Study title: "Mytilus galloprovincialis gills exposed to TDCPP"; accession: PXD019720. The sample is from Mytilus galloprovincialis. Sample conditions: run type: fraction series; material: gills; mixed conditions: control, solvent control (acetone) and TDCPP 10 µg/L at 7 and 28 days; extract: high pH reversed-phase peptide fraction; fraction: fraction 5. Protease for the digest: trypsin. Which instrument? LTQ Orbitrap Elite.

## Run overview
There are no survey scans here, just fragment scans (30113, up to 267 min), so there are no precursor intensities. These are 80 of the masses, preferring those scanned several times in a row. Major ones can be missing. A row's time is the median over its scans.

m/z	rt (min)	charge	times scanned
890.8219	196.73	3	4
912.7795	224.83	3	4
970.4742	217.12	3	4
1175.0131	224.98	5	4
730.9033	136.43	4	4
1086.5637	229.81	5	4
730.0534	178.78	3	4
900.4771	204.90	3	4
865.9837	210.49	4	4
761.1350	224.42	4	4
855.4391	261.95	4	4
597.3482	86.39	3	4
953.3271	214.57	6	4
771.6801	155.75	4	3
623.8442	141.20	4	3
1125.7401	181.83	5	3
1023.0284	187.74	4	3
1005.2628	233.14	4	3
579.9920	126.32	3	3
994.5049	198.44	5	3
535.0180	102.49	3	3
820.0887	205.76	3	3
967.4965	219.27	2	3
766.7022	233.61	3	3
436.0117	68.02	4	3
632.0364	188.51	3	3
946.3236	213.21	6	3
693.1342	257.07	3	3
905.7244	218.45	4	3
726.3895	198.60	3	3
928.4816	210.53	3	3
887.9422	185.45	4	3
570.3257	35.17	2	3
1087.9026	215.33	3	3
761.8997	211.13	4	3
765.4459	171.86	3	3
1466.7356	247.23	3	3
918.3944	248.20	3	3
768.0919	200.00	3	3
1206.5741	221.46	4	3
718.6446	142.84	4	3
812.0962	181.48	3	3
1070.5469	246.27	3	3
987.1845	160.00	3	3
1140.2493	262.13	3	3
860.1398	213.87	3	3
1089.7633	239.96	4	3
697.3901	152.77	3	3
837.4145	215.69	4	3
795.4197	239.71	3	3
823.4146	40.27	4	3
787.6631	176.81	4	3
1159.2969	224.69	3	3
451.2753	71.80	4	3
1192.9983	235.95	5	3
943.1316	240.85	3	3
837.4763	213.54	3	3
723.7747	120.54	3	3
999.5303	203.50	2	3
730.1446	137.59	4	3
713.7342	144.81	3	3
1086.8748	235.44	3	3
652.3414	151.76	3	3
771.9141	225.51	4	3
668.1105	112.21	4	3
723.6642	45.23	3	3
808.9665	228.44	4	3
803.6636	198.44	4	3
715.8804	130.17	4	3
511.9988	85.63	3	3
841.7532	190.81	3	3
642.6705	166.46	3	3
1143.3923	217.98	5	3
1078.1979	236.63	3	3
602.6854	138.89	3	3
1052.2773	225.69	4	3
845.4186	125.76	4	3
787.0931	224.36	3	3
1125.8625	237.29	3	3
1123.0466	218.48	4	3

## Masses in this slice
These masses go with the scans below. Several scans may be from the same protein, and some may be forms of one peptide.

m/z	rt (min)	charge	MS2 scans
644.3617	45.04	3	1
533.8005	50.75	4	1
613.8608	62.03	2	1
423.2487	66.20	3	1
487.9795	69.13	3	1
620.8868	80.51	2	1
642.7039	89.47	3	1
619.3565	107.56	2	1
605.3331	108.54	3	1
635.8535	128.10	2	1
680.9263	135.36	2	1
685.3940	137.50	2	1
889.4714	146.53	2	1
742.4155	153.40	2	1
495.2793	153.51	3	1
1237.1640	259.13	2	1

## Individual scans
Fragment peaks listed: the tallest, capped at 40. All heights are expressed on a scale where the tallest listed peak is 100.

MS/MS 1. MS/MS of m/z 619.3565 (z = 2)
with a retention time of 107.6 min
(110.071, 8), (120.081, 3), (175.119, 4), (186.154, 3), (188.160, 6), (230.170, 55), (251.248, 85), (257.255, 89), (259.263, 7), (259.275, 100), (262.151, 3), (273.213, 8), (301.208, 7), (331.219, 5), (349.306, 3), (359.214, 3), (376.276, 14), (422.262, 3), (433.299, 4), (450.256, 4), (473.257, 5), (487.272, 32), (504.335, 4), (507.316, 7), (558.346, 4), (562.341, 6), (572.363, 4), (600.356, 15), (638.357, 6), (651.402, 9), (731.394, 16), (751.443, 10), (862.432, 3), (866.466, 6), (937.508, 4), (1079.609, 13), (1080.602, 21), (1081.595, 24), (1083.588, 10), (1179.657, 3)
Candidate peptides:
  (+229.16)-AADIMMK(+229.16) (99%)
Source protein: Succinate--CoA ligase [ADP-forming] subunit beta, mitochondrial (MGAL_10B061959, A0A8B6DSZ3)
Labelled peaks:
(110.071, 8) ?, (120.081, 3) ?, (175.119, 4) ?, (186.154, 3) ?, (188.160, 6) ?, (230.170, 55) whole tag, (251.248, 85) ?, (257.255, 89) ?, (259.263, 7) ?, (259.275, 100) ?, (262.151, 3) ?, (273.213, 8) a1, (301.208, 7) b1, (331.219, 5) ?, (349.306, 3) ?, (359.214, 3) ?, (376.276, 14) y1, (422.262, 3) ?, (433.299, 4) ?, (450.256, 4) ?, (473.257, 5) ?, (487.272, 32) b3, (504.335, 4) ?, (507.316, 7) y2, (558.346, 4) ?, (562.341, 6) ?, (572.363, 4) a4, (600.356, 15) b4, (638.357, 6) y3, (651.402, 9) ?, (731.394, 16) b5, (751.443, 10) y4, (862.432, 3) b6, (866.466, 6) y5, (937.508, 4) y6, (1079.609, 13) ?, (1080.602, 21) ?, (1081.595, 24) ?, (1083.588, 10) ?, (1179.657, 3) ?

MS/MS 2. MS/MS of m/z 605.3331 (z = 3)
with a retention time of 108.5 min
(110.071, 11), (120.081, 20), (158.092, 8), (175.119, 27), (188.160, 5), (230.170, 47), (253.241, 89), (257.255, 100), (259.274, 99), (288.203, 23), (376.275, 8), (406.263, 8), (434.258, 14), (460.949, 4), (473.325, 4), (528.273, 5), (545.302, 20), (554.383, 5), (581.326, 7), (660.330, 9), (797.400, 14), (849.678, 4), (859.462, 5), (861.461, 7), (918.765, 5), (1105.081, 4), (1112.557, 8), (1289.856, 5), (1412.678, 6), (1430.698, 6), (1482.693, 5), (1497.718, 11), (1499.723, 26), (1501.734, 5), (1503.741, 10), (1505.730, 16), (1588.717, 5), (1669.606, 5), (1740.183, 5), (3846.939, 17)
Candidate peptides:
  (+229.16)-GFFTDK(+229.16)DQEIR (99%)
Source protein: Transcription elongation factor SPT6 (MGAL_10B072936, A0A8B6C585)
Labelled peaks:
(110.071, 11) ?, (120.081, 20) F immonium, (158.092, 8) y1-NH3, (175.119, 27) y1, (188.160, 5) ?, (230.170, 47) whole tag, (253.241, 89) ?, (257.255, 100) ?, (259.274, 99) ?, (288.203, 23) y2, (376.275, 8) ?, (406.263, 8) a2, (434.258, 14) b2, (460.949, 4) ?, (473.325, 4) ?, (528.273, 5) y4-NH3, (545.302, 20) y4, (554.383, 5) ?, (581.326, 7) b3, (660.330, 9) y5, (797.400, 14) b5, (849.678, 4) ?, (859.462, 5) ?, (861.461, 7) ?, (918.765, 5) ?, (1105.081, 4) ?, (1112.557, 8) ?, (1289.856, 5) ?, (1412.678, 6) ?, (1430.698, 6) ?, (1482.693, 5) ?, (1497.718, 11) ?, (1499.723, 26) ?, (1501.734, 5) ?, (1503.741, 10) ?, (1505.730, 16) ?, (1588.717, 5) ?, (1669.606, 5) ?, (1740.183, 5) ?, (3846.939, 17) ?

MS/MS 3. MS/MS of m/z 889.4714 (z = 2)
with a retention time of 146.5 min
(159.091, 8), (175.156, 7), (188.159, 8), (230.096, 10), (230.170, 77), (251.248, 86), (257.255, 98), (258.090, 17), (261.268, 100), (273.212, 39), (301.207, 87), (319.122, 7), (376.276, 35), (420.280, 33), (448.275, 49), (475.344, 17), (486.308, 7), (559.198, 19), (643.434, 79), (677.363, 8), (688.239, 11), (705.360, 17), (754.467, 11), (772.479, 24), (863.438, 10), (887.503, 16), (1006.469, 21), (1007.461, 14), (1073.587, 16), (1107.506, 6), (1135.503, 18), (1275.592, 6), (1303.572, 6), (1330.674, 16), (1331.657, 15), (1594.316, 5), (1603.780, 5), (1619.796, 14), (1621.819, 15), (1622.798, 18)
Candidate peptides:
  (+229.16)-AFPC(+57.02)WDEPAVK(+229.16) (99%)
Source protein: Aminopeptidase (MGAL_10B019629, A0A8B6D196)
Labelled peaks:
(159.091, 8) W immonium, (175.156, 7) ?, (188.159, 8) ?, (230.096, 10) internal-PC(+57.02)-CO, (230.170, 77) whole tag, (251.248, 86) ?, (257.255, 98) ?, (258.090, 17) internal-PC(+57.02), (261.268, 100) ?, (273.212, 39) a1, (301.207, 87) b1, (319.122, 7) ?, (376.276, 35) y1, (420.280, 33) a2, (448.275, 49) b2, (475.344, 17) y2, (486.308, 7) ?, (559.198, 19) internal-PC(+57.02)WD, (643.434, 79) y4, (677.363, 8) a4, (688.239, 11) internal-PC(+57.02)WDE, (705.360, 17) b4, (754.467, 11) y5-H2O, (772.479, 24) y5, (863.438, 10) ?, (887.503, 16) y6, (1006.469, 21) b6, (1007.461, 14) ?, (1073.587, 16) y7, (1107.506, 6) a7, (1135.503, 18) b7, (1275.592, 6) ?, (1303.572, 6) ?, (1330.674, 16) y9, (1331.657, 15) ?, (1594.316, 5) ?, (1603.780, 5) ?, (1619.796, 14) ?, (1621.819, 15) ?, (1622.798, 18) ?

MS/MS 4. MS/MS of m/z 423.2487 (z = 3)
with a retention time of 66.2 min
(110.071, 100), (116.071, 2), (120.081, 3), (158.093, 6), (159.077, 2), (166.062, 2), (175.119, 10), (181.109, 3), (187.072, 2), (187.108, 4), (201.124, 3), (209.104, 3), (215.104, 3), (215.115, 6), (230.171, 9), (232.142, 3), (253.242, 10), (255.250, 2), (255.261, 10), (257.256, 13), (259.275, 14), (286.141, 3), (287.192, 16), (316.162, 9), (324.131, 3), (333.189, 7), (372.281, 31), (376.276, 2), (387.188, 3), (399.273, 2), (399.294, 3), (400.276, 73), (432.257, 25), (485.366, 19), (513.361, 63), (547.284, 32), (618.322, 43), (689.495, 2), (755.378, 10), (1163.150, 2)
Candidate peptides:
  (+229.16)-GLIHADVTGR (99%)
Source protein: Dystonin (MGAL_10B065686, A0A8B6GZS7)
Labelled peaks:
(110.071, 100) H immonium, (116.071, 2) ?, (120.081, 3) ?, (158.093, 6) y1-NH3, (159.077, 2) internal-TG, (166.062, 2) ?, (175.119, 10) y1, (181.109, 3) internal-HA-CO, (187.072, 2) internal-AD, (187.108, 4) internal-DV-CO, (201.124, 3) internal-VT, (209.104, 3) internal-HA, (215.104, 3) internal-DV, (215.115, 6) y2-NH3, (230.171, 9) whole tag, (232.142, 3) y2, (253.242, 10) ?, (255.250, 2) ?, (255.261, 10) ?, (257.256, 13) ?, (259.275, 14) ?, (286.141, 3) internal-ADV, (287.192, 16) b1, (316.162, 9) y3-NH3, (324.131, 3) internal-HAD, (333.189, 7) y3, (372.281, 31) a2, (376.276, 2) ?, (387.188, 3) internal-ADVT, (399.273, 2) ?, (399.294, 3) ?, (400.276, 73) b2, (432.257, 25) y4, (485.366, 19) a3, (513.361, 63) b3, (547.284, 32) y5, (618.322, 43) y6, (689.495, 2) ?, (755.378, 10) y7, (1163.150, 2) ?

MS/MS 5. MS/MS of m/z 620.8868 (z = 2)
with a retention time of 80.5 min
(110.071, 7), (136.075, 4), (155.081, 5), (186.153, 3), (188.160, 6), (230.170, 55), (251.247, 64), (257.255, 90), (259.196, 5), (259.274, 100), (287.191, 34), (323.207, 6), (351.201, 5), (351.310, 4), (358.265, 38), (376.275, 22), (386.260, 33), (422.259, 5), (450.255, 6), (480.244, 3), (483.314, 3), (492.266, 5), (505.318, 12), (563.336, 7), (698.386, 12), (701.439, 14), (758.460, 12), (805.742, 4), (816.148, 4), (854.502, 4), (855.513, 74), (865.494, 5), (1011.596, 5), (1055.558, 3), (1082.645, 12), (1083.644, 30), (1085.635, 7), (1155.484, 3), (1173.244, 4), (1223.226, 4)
Candidate peptides:
  (+229.16)-GVPGPVEK(+229.16) (99%)
Source protein: a variant or close relative of Neuronal cell adhesion molecule (MGAL_10B040741, A0A8B6CBW5)
Labelled peaks:
(110.071, 7) ?, (136.075, 4) ?, (155.081, 5) ?, (186.153, 3) ?, (188.160, 6) ?, (230.170, 55) whole tag, (251.247, 64) ?, (257.255, 90) ?, (259.196, 5) a1, (259.274, 100) ?, (287.191, 34) b1, (323.207, 6) ?, (351.201, 5) internal-VPGP, (351.310, 4) ?, (358.265, 38) a2, (376.275, 22) y1, (386.260, 33) b2, (422.259, 5) ?, (450.255, 6) ?, (480.244, 3) internal-PGPVE, (483.314, 3) b3, (492.266, 5) ?, (505.318, 12) y2, (563.336, 7) ?, (698.386, 12) ?, (701.439, 14) y4, (758.460, 12) y5, (805.742, 4) ?, (816.148, 4) ?, (854.502, 4) ?, (855.513, 74) y6, (865.494, 5) b7, (1011.596, 5) ?, (1055.558, 3) ?, (1082.645, 12) ?, (1083.644, 30) ?, (1085.635, 7) ?, (1155.484, 3) ?, (1173.244, 4) ?, (1223.226, 4) ?

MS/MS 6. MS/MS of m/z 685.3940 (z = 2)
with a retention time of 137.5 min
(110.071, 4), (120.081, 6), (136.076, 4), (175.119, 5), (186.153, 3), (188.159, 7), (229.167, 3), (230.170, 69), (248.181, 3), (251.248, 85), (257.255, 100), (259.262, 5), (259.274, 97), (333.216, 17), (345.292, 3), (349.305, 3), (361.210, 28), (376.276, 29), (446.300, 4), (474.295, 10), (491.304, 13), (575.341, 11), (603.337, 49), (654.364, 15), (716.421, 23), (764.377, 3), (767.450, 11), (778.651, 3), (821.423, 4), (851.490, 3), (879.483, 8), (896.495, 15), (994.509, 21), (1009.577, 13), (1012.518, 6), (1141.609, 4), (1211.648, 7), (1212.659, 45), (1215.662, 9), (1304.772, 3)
Candidate peptides:
  (+229.16)-MLELYDK(+229.16) (99%)
Source protein: Aminopeptidase (MGAL_10B019629, A0A8B6D196)
Labelled peaks:
(110.071, 4) ?, (120.081, 6) ?, (136.076, 4) Y immonium, (175.119, 5) ?, (186.153, 3) ?, (188.159, 7) ?, (229.167, 3) ?, (230.170, 69) whole tag, (248.181, 3) ?, (251.248, 85) ?, (257.255, 100) ?, (259.262, 5) ?, (259.274, 97) ?, (333.216, 17) a1, (345.292, 3) ?, (349.305, 3) ?, (361.210, 28) b1, (376.276, 29) y1, (446.300, 4) a2, (474.295, 10) b2, (491.304, 13) y2, (575.341, 11) a3, (603.337, 49) b3, (654.364, 15) y3, (716.421, 23) b4, (764.377, 3) ?, (767.450, 11) y4, (778.651, 3) ?, (821.423, 4) ?, (851.490, 3) a5, (879.483, 8) b5, (896.495, 15) y5, (994.509, 21) b6, (1009.577, 13) y6, (1012.518, 6) ?, (1141.609, 4) ?, (1211.648, 7) ?, (1212.659, 45) ?, (1215.662, 9) ?, (1304.772, 3) ?

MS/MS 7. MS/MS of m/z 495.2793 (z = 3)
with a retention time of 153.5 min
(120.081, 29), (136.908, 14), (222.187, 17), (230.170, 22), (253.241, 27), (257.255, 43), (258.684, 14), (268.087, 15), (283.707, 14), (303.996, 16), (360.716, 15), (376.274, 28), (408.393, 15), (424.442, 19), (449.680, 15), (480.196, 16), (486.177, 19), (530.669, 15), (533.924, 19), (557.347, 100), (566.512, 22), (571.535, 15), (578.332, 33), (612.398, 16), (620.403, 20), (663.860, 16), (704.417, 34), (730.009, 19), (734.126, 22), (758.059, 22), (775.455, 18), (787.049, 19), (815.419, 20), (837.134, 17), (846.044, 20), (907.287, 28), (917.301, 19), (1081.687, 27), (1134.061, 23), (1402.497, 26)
Candidate peptides:
  (+229.16)-VLDFAMSDK(+229.16) (98%)
Source protein: Aminopeptidase (MGAL_10B019629, A0A8B6D196)
Labelled peaks:
(120.081, 29) F immonium, (136.908, 14) ?, (222.187, 17) ?, (230.170, 22) whole tag, (253.241, 27) ?, (257.255, 43) ?, (258.684, 14) ?, (268.087, 15) ?, (283.707, 14) ?, (303.996, 16) ?, (360.716, 15) ?, (376.274, 28) y1, (408.393, 15) ?, (424.442, 19) ?, (449.680, 15) ?, (480.196, 16) ?, (486.177, 19) ?, (530.669, 15) ?, (533.924, 19) ?, (557.347, 100) b3, (566.512, 22) ?, (571.535, 15) ?, (578.332, 33) y3, (612.398, 16) ?, (620.403, 20) ?, (663.860, 16) ?, (704.417, 34) b4, (730.009, 19) ?, (734.126, 22) ?, (758.059, 22) ?, (775.455, 18) b5, (787.049, 19) ?, (815.419, 20) ?, (837.134, 17) ?, (846.044, 20) ?, (907.287, 28) ?, (917.301, 19) ?, (1081.687, 27) ?, (1134.061, 23) ?, (1402.497, 26) ?

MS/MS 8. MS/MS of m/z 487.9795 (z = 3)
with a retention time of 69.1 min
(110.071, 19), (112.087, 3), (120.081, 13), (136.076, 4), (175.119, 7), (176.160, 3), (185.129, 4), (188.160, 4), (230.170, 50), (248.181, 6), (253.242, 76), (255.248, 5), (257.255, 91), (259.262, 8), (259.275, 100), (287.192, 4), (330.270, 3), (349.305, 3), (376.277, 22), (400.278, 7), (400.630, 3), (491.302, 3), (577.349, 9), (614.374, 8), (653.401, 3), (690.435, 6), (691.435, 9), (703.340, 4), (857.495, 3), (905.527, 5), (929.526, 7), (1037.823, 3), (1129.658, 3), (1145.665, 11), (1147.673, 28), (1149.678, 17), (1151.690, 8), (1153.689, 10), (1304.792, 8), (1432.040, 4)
Candidate peptides:
  (+229.16)-GIVDK(+229.16)DK(+229.16) (85%)
Source protein: Dystonin (MGAL_10B065686, A0A8B6GZS7)
Labelled peaks:
(110.071, 19) ?, (112.087, 3) ?, (120.081, 13) ?, (136.076, 4) ?, (175.119, 7) ?, (176.160, 3) ?, (185.129, 4) ?, (188.160, 4) ?, (230.170, 50) whole tag, (248.181, 6) ?, (253.242, 76) ?, (255.248, 5) ?, (257.255, 91) ?, (259.262, 8) ?, (259.275, 100) ?, (287.192, 4) b1, (330.270, 3) ?, (349.305, 3) ?, (376.277, 22) y1, (400.278, 7) b2, (400.630, 3) ?, (491.302, 3) y2, (577.349, 9) ?, (614.374, 8) b4, (653.401, 3) ?, (690.435, 6) ?, (691.435, 9) ?, (703.340, 4) ?, (857.495, 3) ?, (905.527, 5) ?, (929.526, 7) ?, (1037.823, 3) ?, (1129.658, 3) ?, (1145.665, 11) ?, (1147.673, 28) ?, (1149.678, 17) ?, (1151.690, 8) ?, (1153.689, 10) ?, (1304.792, 8) ?, (1432.040, 4) ?

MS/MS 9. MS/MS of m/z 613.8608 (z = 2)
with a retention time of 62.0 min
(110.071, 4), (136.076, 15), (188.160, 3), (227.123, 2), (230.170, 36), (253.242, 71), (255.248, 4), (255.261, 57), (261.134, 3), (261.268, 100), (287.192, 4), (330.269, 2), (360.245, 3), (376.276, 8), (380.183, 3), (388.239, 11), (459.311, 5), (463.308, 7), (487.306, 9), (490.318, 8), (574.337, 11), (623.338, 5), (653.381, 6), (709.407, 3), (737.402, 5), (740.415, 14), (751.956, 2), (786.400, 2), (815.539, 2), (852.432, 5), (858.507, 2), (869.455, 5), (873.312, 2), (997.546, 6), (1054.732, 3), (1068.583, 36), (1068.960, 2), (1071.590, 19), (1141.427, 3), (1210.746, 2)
Candidate peptides:
  (+229.16)-GTVSYNK(+229.16) (99%)
Source protein: Aminopeptidase (MGAL_10B019629, A0A8B6D196)
Labelled peaks:
(110.071, 4) ?, (136.076, 15) Y immonium, (188.160, 3) ?, (227.123, 2) ?, (230.170, 36) whole tag, (253.242, 71) ?, (255.248, 4) ?, (255.261, 57) ?, (261.134, 3) ?, (261.268, 100) ?, (287.192, 4) b1, (330.269, 2) ?, (360.245, 3) a2, (376.276, 8) y1, (380.183, 3) ?, (388.239, 11) b2, (459.311, 5) a3, (463.308, 7) ?, (487.306, 9) b3, (490.318, 8) y2, (574.337, 11) b4, (623.338, 5) ?, (653.381, 6) y3, (709.407, 3) a5, (737.402, 5) b5, (740.415, 14) y4, (751.956, 2) ?, (786.400, 2) ?, (815.539, 2) ?, (852.432, 5) ?, (858.507, 2) ?, (869.455, 5) ?, (873.312, 2) ?, (997.546, 6) ?, (1054.732, 3) ?, (1068.583, 36) ?, (1068.960, 2) ?, (1071.590, 19) ?, (1141.427, 3) ?, (1210.746, 2) ?

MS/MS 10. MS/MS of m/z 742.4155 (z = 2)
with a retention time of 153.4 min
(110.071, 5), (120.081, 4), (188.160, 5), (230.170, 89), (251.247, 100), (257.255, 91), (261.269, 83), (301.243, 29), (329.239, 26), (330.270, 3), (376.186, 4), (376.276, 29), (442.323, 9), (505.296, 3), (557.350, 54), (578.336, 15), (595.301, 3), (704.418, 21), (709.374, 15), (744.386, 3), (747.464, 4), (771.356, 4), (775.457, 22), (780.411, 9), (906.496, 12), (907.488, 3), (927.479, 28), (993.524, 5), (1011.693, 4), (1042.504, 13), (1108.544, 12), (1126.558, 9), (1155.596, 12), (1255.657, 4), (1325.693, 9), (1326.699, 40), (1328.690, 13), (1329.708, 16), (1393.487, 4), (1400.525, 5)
Same neutral mass as scan 7, at another charge and at about the same time. The peaks in common include that scan's b3, b4, b5, y1 and y3.
Candidate peptides:
  (+229.16)-VLDFAMSDK(+229.16) (99%)
Source protein: Aminopeptidase (MGAL_10B019629, A0A8B6D196)
Labelled peaks:
(110.071, 5) ?, (120.081, 4) F immonium, (188.160, 5) ?, (230.170, 89) whole tag, (251.247, 100) ?, (257.255, 91) ?, (261.269, 83) ?, (301.243, 29) a1, (329.239, 26) b1, (330.270, 3) ?, (376.186, 4) internal-LDF, (376.276, 29) y1, (442.323, 9) b2, (505.296, 3) ?, (557.350, 54) b3, (578.336, 15) y3, (595.301, 3) ?, (704.418, 21) b4, (709.374, 15) y4, (744.386, 3) ?, (747.464, 4) a5, (771.356, 4) ?, (775.457, 22) b5, (780.411, 9) y5, (906.496, 12) b6, (907.488, 3) ?, (927.479, 28) y6, (993.524, 5) b7, (1011.693, 4) ?, (1042.504, 13) y7, (1108.544, 12) b8, (1126.558, 9) ?, (1155.596, 12) y8, (1255.657, 4) ?, (1325.693, 9) ?, (1326.699, 40) ?, (1328.690, 13) ?, (1329.708, 16) ?, (1393.487, 4) ?, (1400.525, 5) ?

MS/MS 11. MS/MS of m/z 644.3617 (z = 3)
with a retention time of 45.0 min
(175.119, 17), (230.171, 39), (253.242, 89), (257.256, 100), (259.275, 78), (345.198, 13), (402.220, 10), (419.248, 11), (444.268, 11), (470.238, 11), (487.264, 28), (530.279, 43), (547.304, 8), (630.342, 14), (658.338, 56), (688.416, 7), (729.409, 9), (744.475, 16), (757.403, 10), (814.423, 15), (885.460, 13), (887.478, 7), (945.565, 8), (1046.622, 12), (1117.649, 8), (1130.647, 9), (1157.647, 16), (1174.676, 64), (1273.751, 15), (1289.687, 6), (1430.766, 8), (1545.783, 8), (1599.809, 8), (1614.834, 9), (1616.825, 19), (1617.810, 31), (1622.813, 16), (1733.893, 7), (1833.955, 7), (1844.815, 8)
Candidate peptides:
  (+229.16)-DGQQVGATTK(+229.16)PTNR (99%)
Source protein: Microtubule-associated protein RP/EB family member 1 (MGAL_10B003077, A0A8B6D1I6)
Labelled peaks:
(175.119, 17) y1, (230.171, 39) whole tag, (253.242, 89) ?, (257.256, 100) ?, (259.275, 78) ?, (345.198, 13) b1, (402.220, 10) b2, (419.248, 11) ?, (444.268, 11) ?, (470.238, 11) y4-NH3, (487.264, 28) y4, (530.279, 43) b3, (547.304, 8) ?, (630.342, 14) a4, (658.338, 56) b4, (688.416, 7) ?, (729.409, 9) a5, (744.475, 16) ?, (757.403, 10) b5, (814.423, 15) b6, (885.460, 13) b7, (887.478, 7) ?, (945.565, 8) y6, (1046.622, 12) y7, (1117.649, 8) y8, (1130.647, 9) ?, (1157.647, 16) y9-NH3, (1174.676, 64) y9, (1273.751, 15) y10, (1289.687, 6) ?, (1430.766, 8) ?, (1545.783, 8) ?, (1599.809, 8) ?, (1614.834, 9) ?, (1616.825, 19) ?, (1617.810, 31) ?, (1622.813, 16) ?, (1733.893, 7) ?, (1833.955, 7) ?, (1844.815, 8) ?

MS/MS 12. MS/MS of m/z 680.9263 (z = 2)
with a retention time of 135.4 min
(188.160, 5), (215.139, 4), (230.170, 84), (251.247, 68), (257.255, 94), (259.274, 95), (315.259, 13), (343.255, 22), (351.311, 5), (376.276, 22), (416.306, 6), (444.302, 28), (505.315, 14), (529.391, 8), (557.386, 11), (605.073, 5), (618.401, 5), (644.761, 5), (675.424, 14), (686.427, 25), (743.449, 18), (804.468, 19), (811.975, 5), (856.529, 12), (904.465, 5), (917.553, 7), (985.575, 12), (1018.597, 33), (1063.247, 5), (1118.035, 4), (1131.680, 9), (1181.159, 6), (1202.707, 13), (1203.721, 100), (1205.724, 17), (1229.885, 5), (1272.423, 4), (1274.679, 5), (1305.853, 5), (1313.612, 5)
Candidate peptides:
  (+229.16)-LTIEGLEK(+229.16) (99%)
Source protein: Microtubule-associated protein RP/EB family member 1 (MGAL_10B003077, A0A8B6D1I6)
Labelled peaks:
(188.160, 5) ?, (215.139, 4) ?, (230.170, 84) whole tag, (251.247, 68) ?, (257.255, 94) ?, (259.274, 95) ?, (315.259, 13) a1, (343.255, 22) b1, (351.311, 5) ?, (376.276, 22) y1, (416.306, 6) a2, (444.302, 28) b2, (505.315, 14) y2, (529.391, 8) a3, (557.386, 11) b3, (605.073, 5) ?, (618.401, 5) y3, (644.761, 5) ?, (675.424, 14) y4, (686.427, 25) b4, (743.449, 18) b5, (804.468, 19) y5, (811.975, 5) ?, (856.529, 12) b6, (904.465, 5) ?, (917.553, 7) y6, (985.575, 12) b7, (1018.597, 33) y7, (1063.247, 5) ?, (1118.035, 4) ?, (1131.680, 9) ?, (1181.159, 6) ?, (1202.707, 13) ?, (1203.721, 100) ?, (1205.724, 17) ?, (1229.885, 5) ?, (1272.423, 4) ?, (1274.679, 5) ?, (1305.853, 5) ?, (1313.612, 5) ?

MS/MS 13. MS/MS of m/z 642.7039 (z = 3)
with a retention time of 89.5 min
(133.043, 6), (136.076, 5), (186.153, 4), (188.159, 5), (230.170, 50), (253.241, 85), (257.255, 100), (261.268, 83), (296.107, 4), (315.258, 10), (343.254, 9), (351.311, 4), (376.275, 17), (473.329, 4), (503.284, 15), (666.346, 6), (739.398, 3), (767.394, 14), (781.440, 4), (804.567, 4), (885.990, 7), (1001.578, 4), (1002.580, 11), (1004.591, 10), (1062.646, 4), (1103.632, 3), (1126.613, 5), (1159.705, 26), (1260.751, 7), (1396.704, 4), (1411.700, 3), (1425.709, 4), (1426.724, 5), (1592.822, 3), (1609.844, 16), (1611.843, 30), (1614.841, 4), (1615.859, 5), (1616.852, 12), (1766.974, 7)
Candidate peptides:
  (+229.16)-IC(+57.02)YTPEEAK(+229.16)K(+229.16) (99%)
Source protein: Succinate--CoA ligase [ADP-forming] subunit beta, mitochondrial (MGAL_10B061959, A0A8B6DSZ3)
Labelled peaks:
(133.043, 6) C(cam) immonium, (136.076, 5) Y immonium, (186.153, 4) ?, (188.159, 5) ?, (230.170, 50) whole tag, (253.241, 85) ?, (257.255, 100) ?, (261.268, 83) ?, (296.107, 4) ?, (315.258, 10) a1, (343.254, 9) b1, (351.311, 4) ?, (376.275, 17) y1, (473.329, 4) ?, (503.284, 15) b2, (666.346, 6) b3, (739.398, 3) a4, (767.394, 14) b4, (781.440, 4) ?, (804.567, 4) y3, (885.990, 7) ?, (1001.578, 4) ?, (1002.580, 11) ?, (1004.591, 10) ?, (1062.646, 4) y5, (1103.632, 3) ?, (1126.613, 5) ?, (1159.705, 26) y6, (1260.751, 7) y7, (1396.704, 4) ?, (1411.700, 3) ?, (1425.709, 4) ?, (1426.724, 5) ?, (1592.822, 3) ?, (1609.844, 16) ?, (1611.843, 30) ?, (1614.841, 4) ?, (1615.859, 5) ?, (1616.852, 12) ?, (1766.974, 7) ?

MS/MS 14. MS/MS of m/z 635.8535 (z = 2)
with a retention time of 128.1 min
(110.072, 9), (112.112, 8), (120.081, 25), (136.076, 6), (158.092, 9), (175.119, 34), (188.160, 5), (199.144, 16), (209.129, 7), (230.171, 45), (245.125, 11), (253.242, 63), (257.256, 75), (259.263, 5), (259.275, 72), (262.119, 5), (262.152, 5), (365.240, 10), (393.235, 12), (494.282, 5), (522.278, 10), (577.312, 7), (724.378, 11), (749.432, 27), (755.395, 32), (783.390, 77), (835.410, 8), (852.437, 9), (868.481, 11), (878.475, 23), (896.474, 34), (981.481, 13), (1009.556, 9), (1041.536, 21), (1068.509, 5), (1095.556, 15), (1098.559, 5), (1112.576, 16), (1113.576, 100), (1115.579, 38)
Candidate peptides:
  (+229.16)-YEGGFLLSR (99%)
Source protein: Aminopeptidase (MGAL_10B019629, A0A8B6D196)
Labelled peaks:
(110.072, 9) ?, (112.112, 8) ?, (120.081, 25) F immonium, (136.076, 6) Y immonium, (158.092, 9) y1-NH3, (175.119, 34) y1, (188.160, 5) ?, (199.144, 16) ?, (209.129, 7) ?, (230.171, 45) whole tag, (245.125, 11) y2-NH3, (253.242, 63) ?, (257.256, 75) ?, (259.263, 5) ?, (259.275, 72) ?, (262.119, 5) internal-GGF, (262.152, 5) y2, (365.240, 10) a1, (393.235, 12) b1, (494.282, 5) a2, (522.278, 10) b2, (577.312, 7) ?, (724.378, 11) ?, (749.432, 27) y7, (755.395, 32) a5, (783.390, 77) b5, (835.410, 8) ?, (852.437, 9) ?, (868.481, 11) a6, (878.475, 23) y8, (896.474, 34) b6, (981.481, 13) ?, (1009.556, 9) b7, (1041.536, 21) ?, (1068.509, 5) ?, (1095.556, 15) ?, (1098.559, 5) ?, (1112.576, 16) ?, (1113.576, 100) ?, (1115.579, 38) ?

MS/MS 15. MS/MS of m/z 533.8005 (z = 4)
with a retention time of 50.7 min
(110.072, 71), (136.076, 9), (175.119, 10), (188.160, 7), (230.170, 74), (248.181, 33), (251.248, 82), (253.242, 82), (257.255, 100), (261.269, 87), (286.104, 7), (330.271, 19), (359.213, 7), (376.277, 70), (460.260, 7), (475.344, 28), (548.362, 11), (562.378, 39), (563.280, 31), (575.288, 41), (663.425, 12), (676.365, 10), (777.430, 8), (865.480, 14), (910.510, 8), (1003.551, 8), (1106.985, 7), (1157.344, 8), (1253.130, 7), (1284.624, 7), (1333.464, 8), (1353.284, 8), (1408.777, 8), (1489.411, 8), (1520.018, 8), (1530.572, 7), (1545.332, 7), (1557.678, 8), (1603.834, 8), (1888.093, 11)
Candidate peptides:
  (+229.16)-ETDK(+229.16)PHTSDTSVK(+229.16) (99%)
Source protein: Dystonin (MGAL_10B065686, A0A8B6GZS7)
Labelled peaks:
(110.072, 71) H immonium, (136.076, 9) ?, (175.119, 10) ?, (188.160, 7) ?, (230.170, 74) whole tag, (248.181, 33) ?, (251.248, 82) ?, (253.242, 82) ?, (257.255, 100) ?, (261.269, 87) ?, (286.104, 7) ?, (330.271, 19) ?, (359.213, 7) b1, (376.277, 70) y1, (460.260, 7) b2, (475.344, 28) y2, (548.362, 11) ?, (562.378, 39) y3, (563.280, 31) ?, (575.288, 41) b3, (663.425, 12) y4, (676.365, 10) ?, (777.430, 8) ?, (865.480, 14) y6, (910.510, 8) ?, (1003.551, 8) ?, (1106.985, 7) ?, (1157.344, 8) ?, (1253.130, 7) ?, (1284.624, 7) ?, (1333.464, 8) ?, (1353.284, 8) ?, (1408.777, 8) ?, (1489.411, 8) ?, (1520.018, 8) ?, (1530.572, 7) ?, (1545.332, 7) ?, (1557.678, 8) ?, (1603.834, 8) ?, (1888.093, 11) ?

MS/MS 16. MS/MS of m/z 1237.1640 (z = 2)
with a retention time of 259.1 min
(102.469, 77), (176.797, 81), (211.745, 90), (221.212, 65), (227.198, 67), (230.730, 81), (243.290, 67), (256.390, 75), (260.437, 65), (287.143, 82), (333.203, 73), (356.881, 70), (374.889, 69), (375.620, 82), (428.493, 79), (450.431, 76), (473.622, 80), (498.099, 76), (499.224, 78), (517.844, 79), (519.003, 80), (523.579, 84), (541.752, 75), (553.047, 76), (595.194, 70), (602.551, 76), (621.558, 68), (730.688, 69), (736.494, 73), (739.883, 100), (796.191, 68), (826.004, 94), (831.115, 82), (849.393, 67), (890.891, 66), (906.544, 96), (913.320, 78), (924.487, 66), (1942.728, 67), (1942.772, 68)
Candidate peptides: unidentified

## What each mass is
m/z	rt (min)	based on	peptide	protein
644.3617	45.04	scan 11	(+229.16)-DGQQVGATTK(+229.16)PTNR	Microtubule-associated protein RP/EB family member 1 (A0A8B6D1I6)
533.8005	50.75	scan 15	(+229.16)-ETDK(+229.16)PHTSDTSVK(+229.16)	Dystonin (A0A8B6GZS7)
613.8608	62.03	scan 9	(+229.16)-GTVSYNK(+229.16)	Aminopeptidase (A0A8B6D196)
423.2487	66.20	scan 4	(+229.16)-GLIHADVTGR	Dystonin (A0A8B6GZS7)
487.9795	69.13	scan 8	(+229.16)-GIVDK(+229.16)DK(+229.16)	Dystonin (A0A8B6GZS7)
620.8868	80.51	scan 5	(+229.16)-GVPGPVEK(+229.16)	a variant or close relative of Neuronal cell adhesion molecule (A0A8B6CBW5)
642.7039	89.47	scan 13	(+229.16)-IC(+57.02)YTPEEAK(+229.16)K(+229.16)	Succinate--CoA ligase [ADP-forming] subunit beta, mitochondrial (A0A8B6DSZ3)
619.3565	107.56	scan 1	(+229.16)-AADIMMK(+229.16)	Succinate--CoA ligase [ADP-forming] subunit beta, mitochondrial (A0A8B6DSZ3)
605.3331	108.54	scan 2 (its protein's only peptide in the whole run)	(+229.16)-GFFTDK(+229.16)DQEIR	Transcription elongation factor SPT6 (A0A8B6C585) (rests on one peptide)
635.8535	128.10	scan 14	(+229.16)-YEGGFLLSR	Aminopeptidase (A0A8B6D196)
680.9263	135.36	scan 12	(+229.16)-LTIEGLEK(+229.16)	Microtubule-associated protein RP/EB family member 1 (A0A8B6D1I6)
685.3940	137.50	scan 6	(+229.16)-MLELYDK(+229.16)	Aminopeptidase (A0A8B6D196)
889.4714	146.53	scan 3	(+229.16)-AFPC(+57.02)WDEPAVK(+229.16)	Aminopeptidase (A0A8B6D196)
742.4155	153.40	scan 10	(+229.16)-VLDFAMSDK(+229.16)	Aminopeptidase (A0A8B6D196)
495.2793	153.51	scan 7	(+229.16)-VLDFAMSDK(+229.16)	Aminopeptidase (A0A8B6D196)
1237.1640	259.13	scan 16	unassigned	-

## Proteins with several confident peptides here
- Scans 1 and 13: 2 peptides of Succinate--CoA ligase [ADP-forming] subunit beta, mitochondrial (MGAL_10B061959, A0A8B6DSZ3). These scans cover residues 130-139 and 244-250 of its 483 residues.
- Scans 3, 6, 7, 9, 10 and 14: 5 peptides of Aminopeptidase (MGAL_10B019629, A0A8B6D196). These scans cover residues 145-151, 214-224, 789-795, 821-829 and 867-875 of its 939 residues.
- Scans 4, 8 and 15: 3 peptides of Dystonin (MGAL_10B065686, A0A8B6GZS7). These scans cover residues 2049-2061, 2365-2374 and 4128-4134 of its 4918 residues.
- Scans 11 and 12: 2 peptides of Microtubule-associated protein RP/EB family member 1 (MGAL_10B003077, A0A8B6D1I6). These scans cover residues 131-144 and 205-212 of its 270 residues.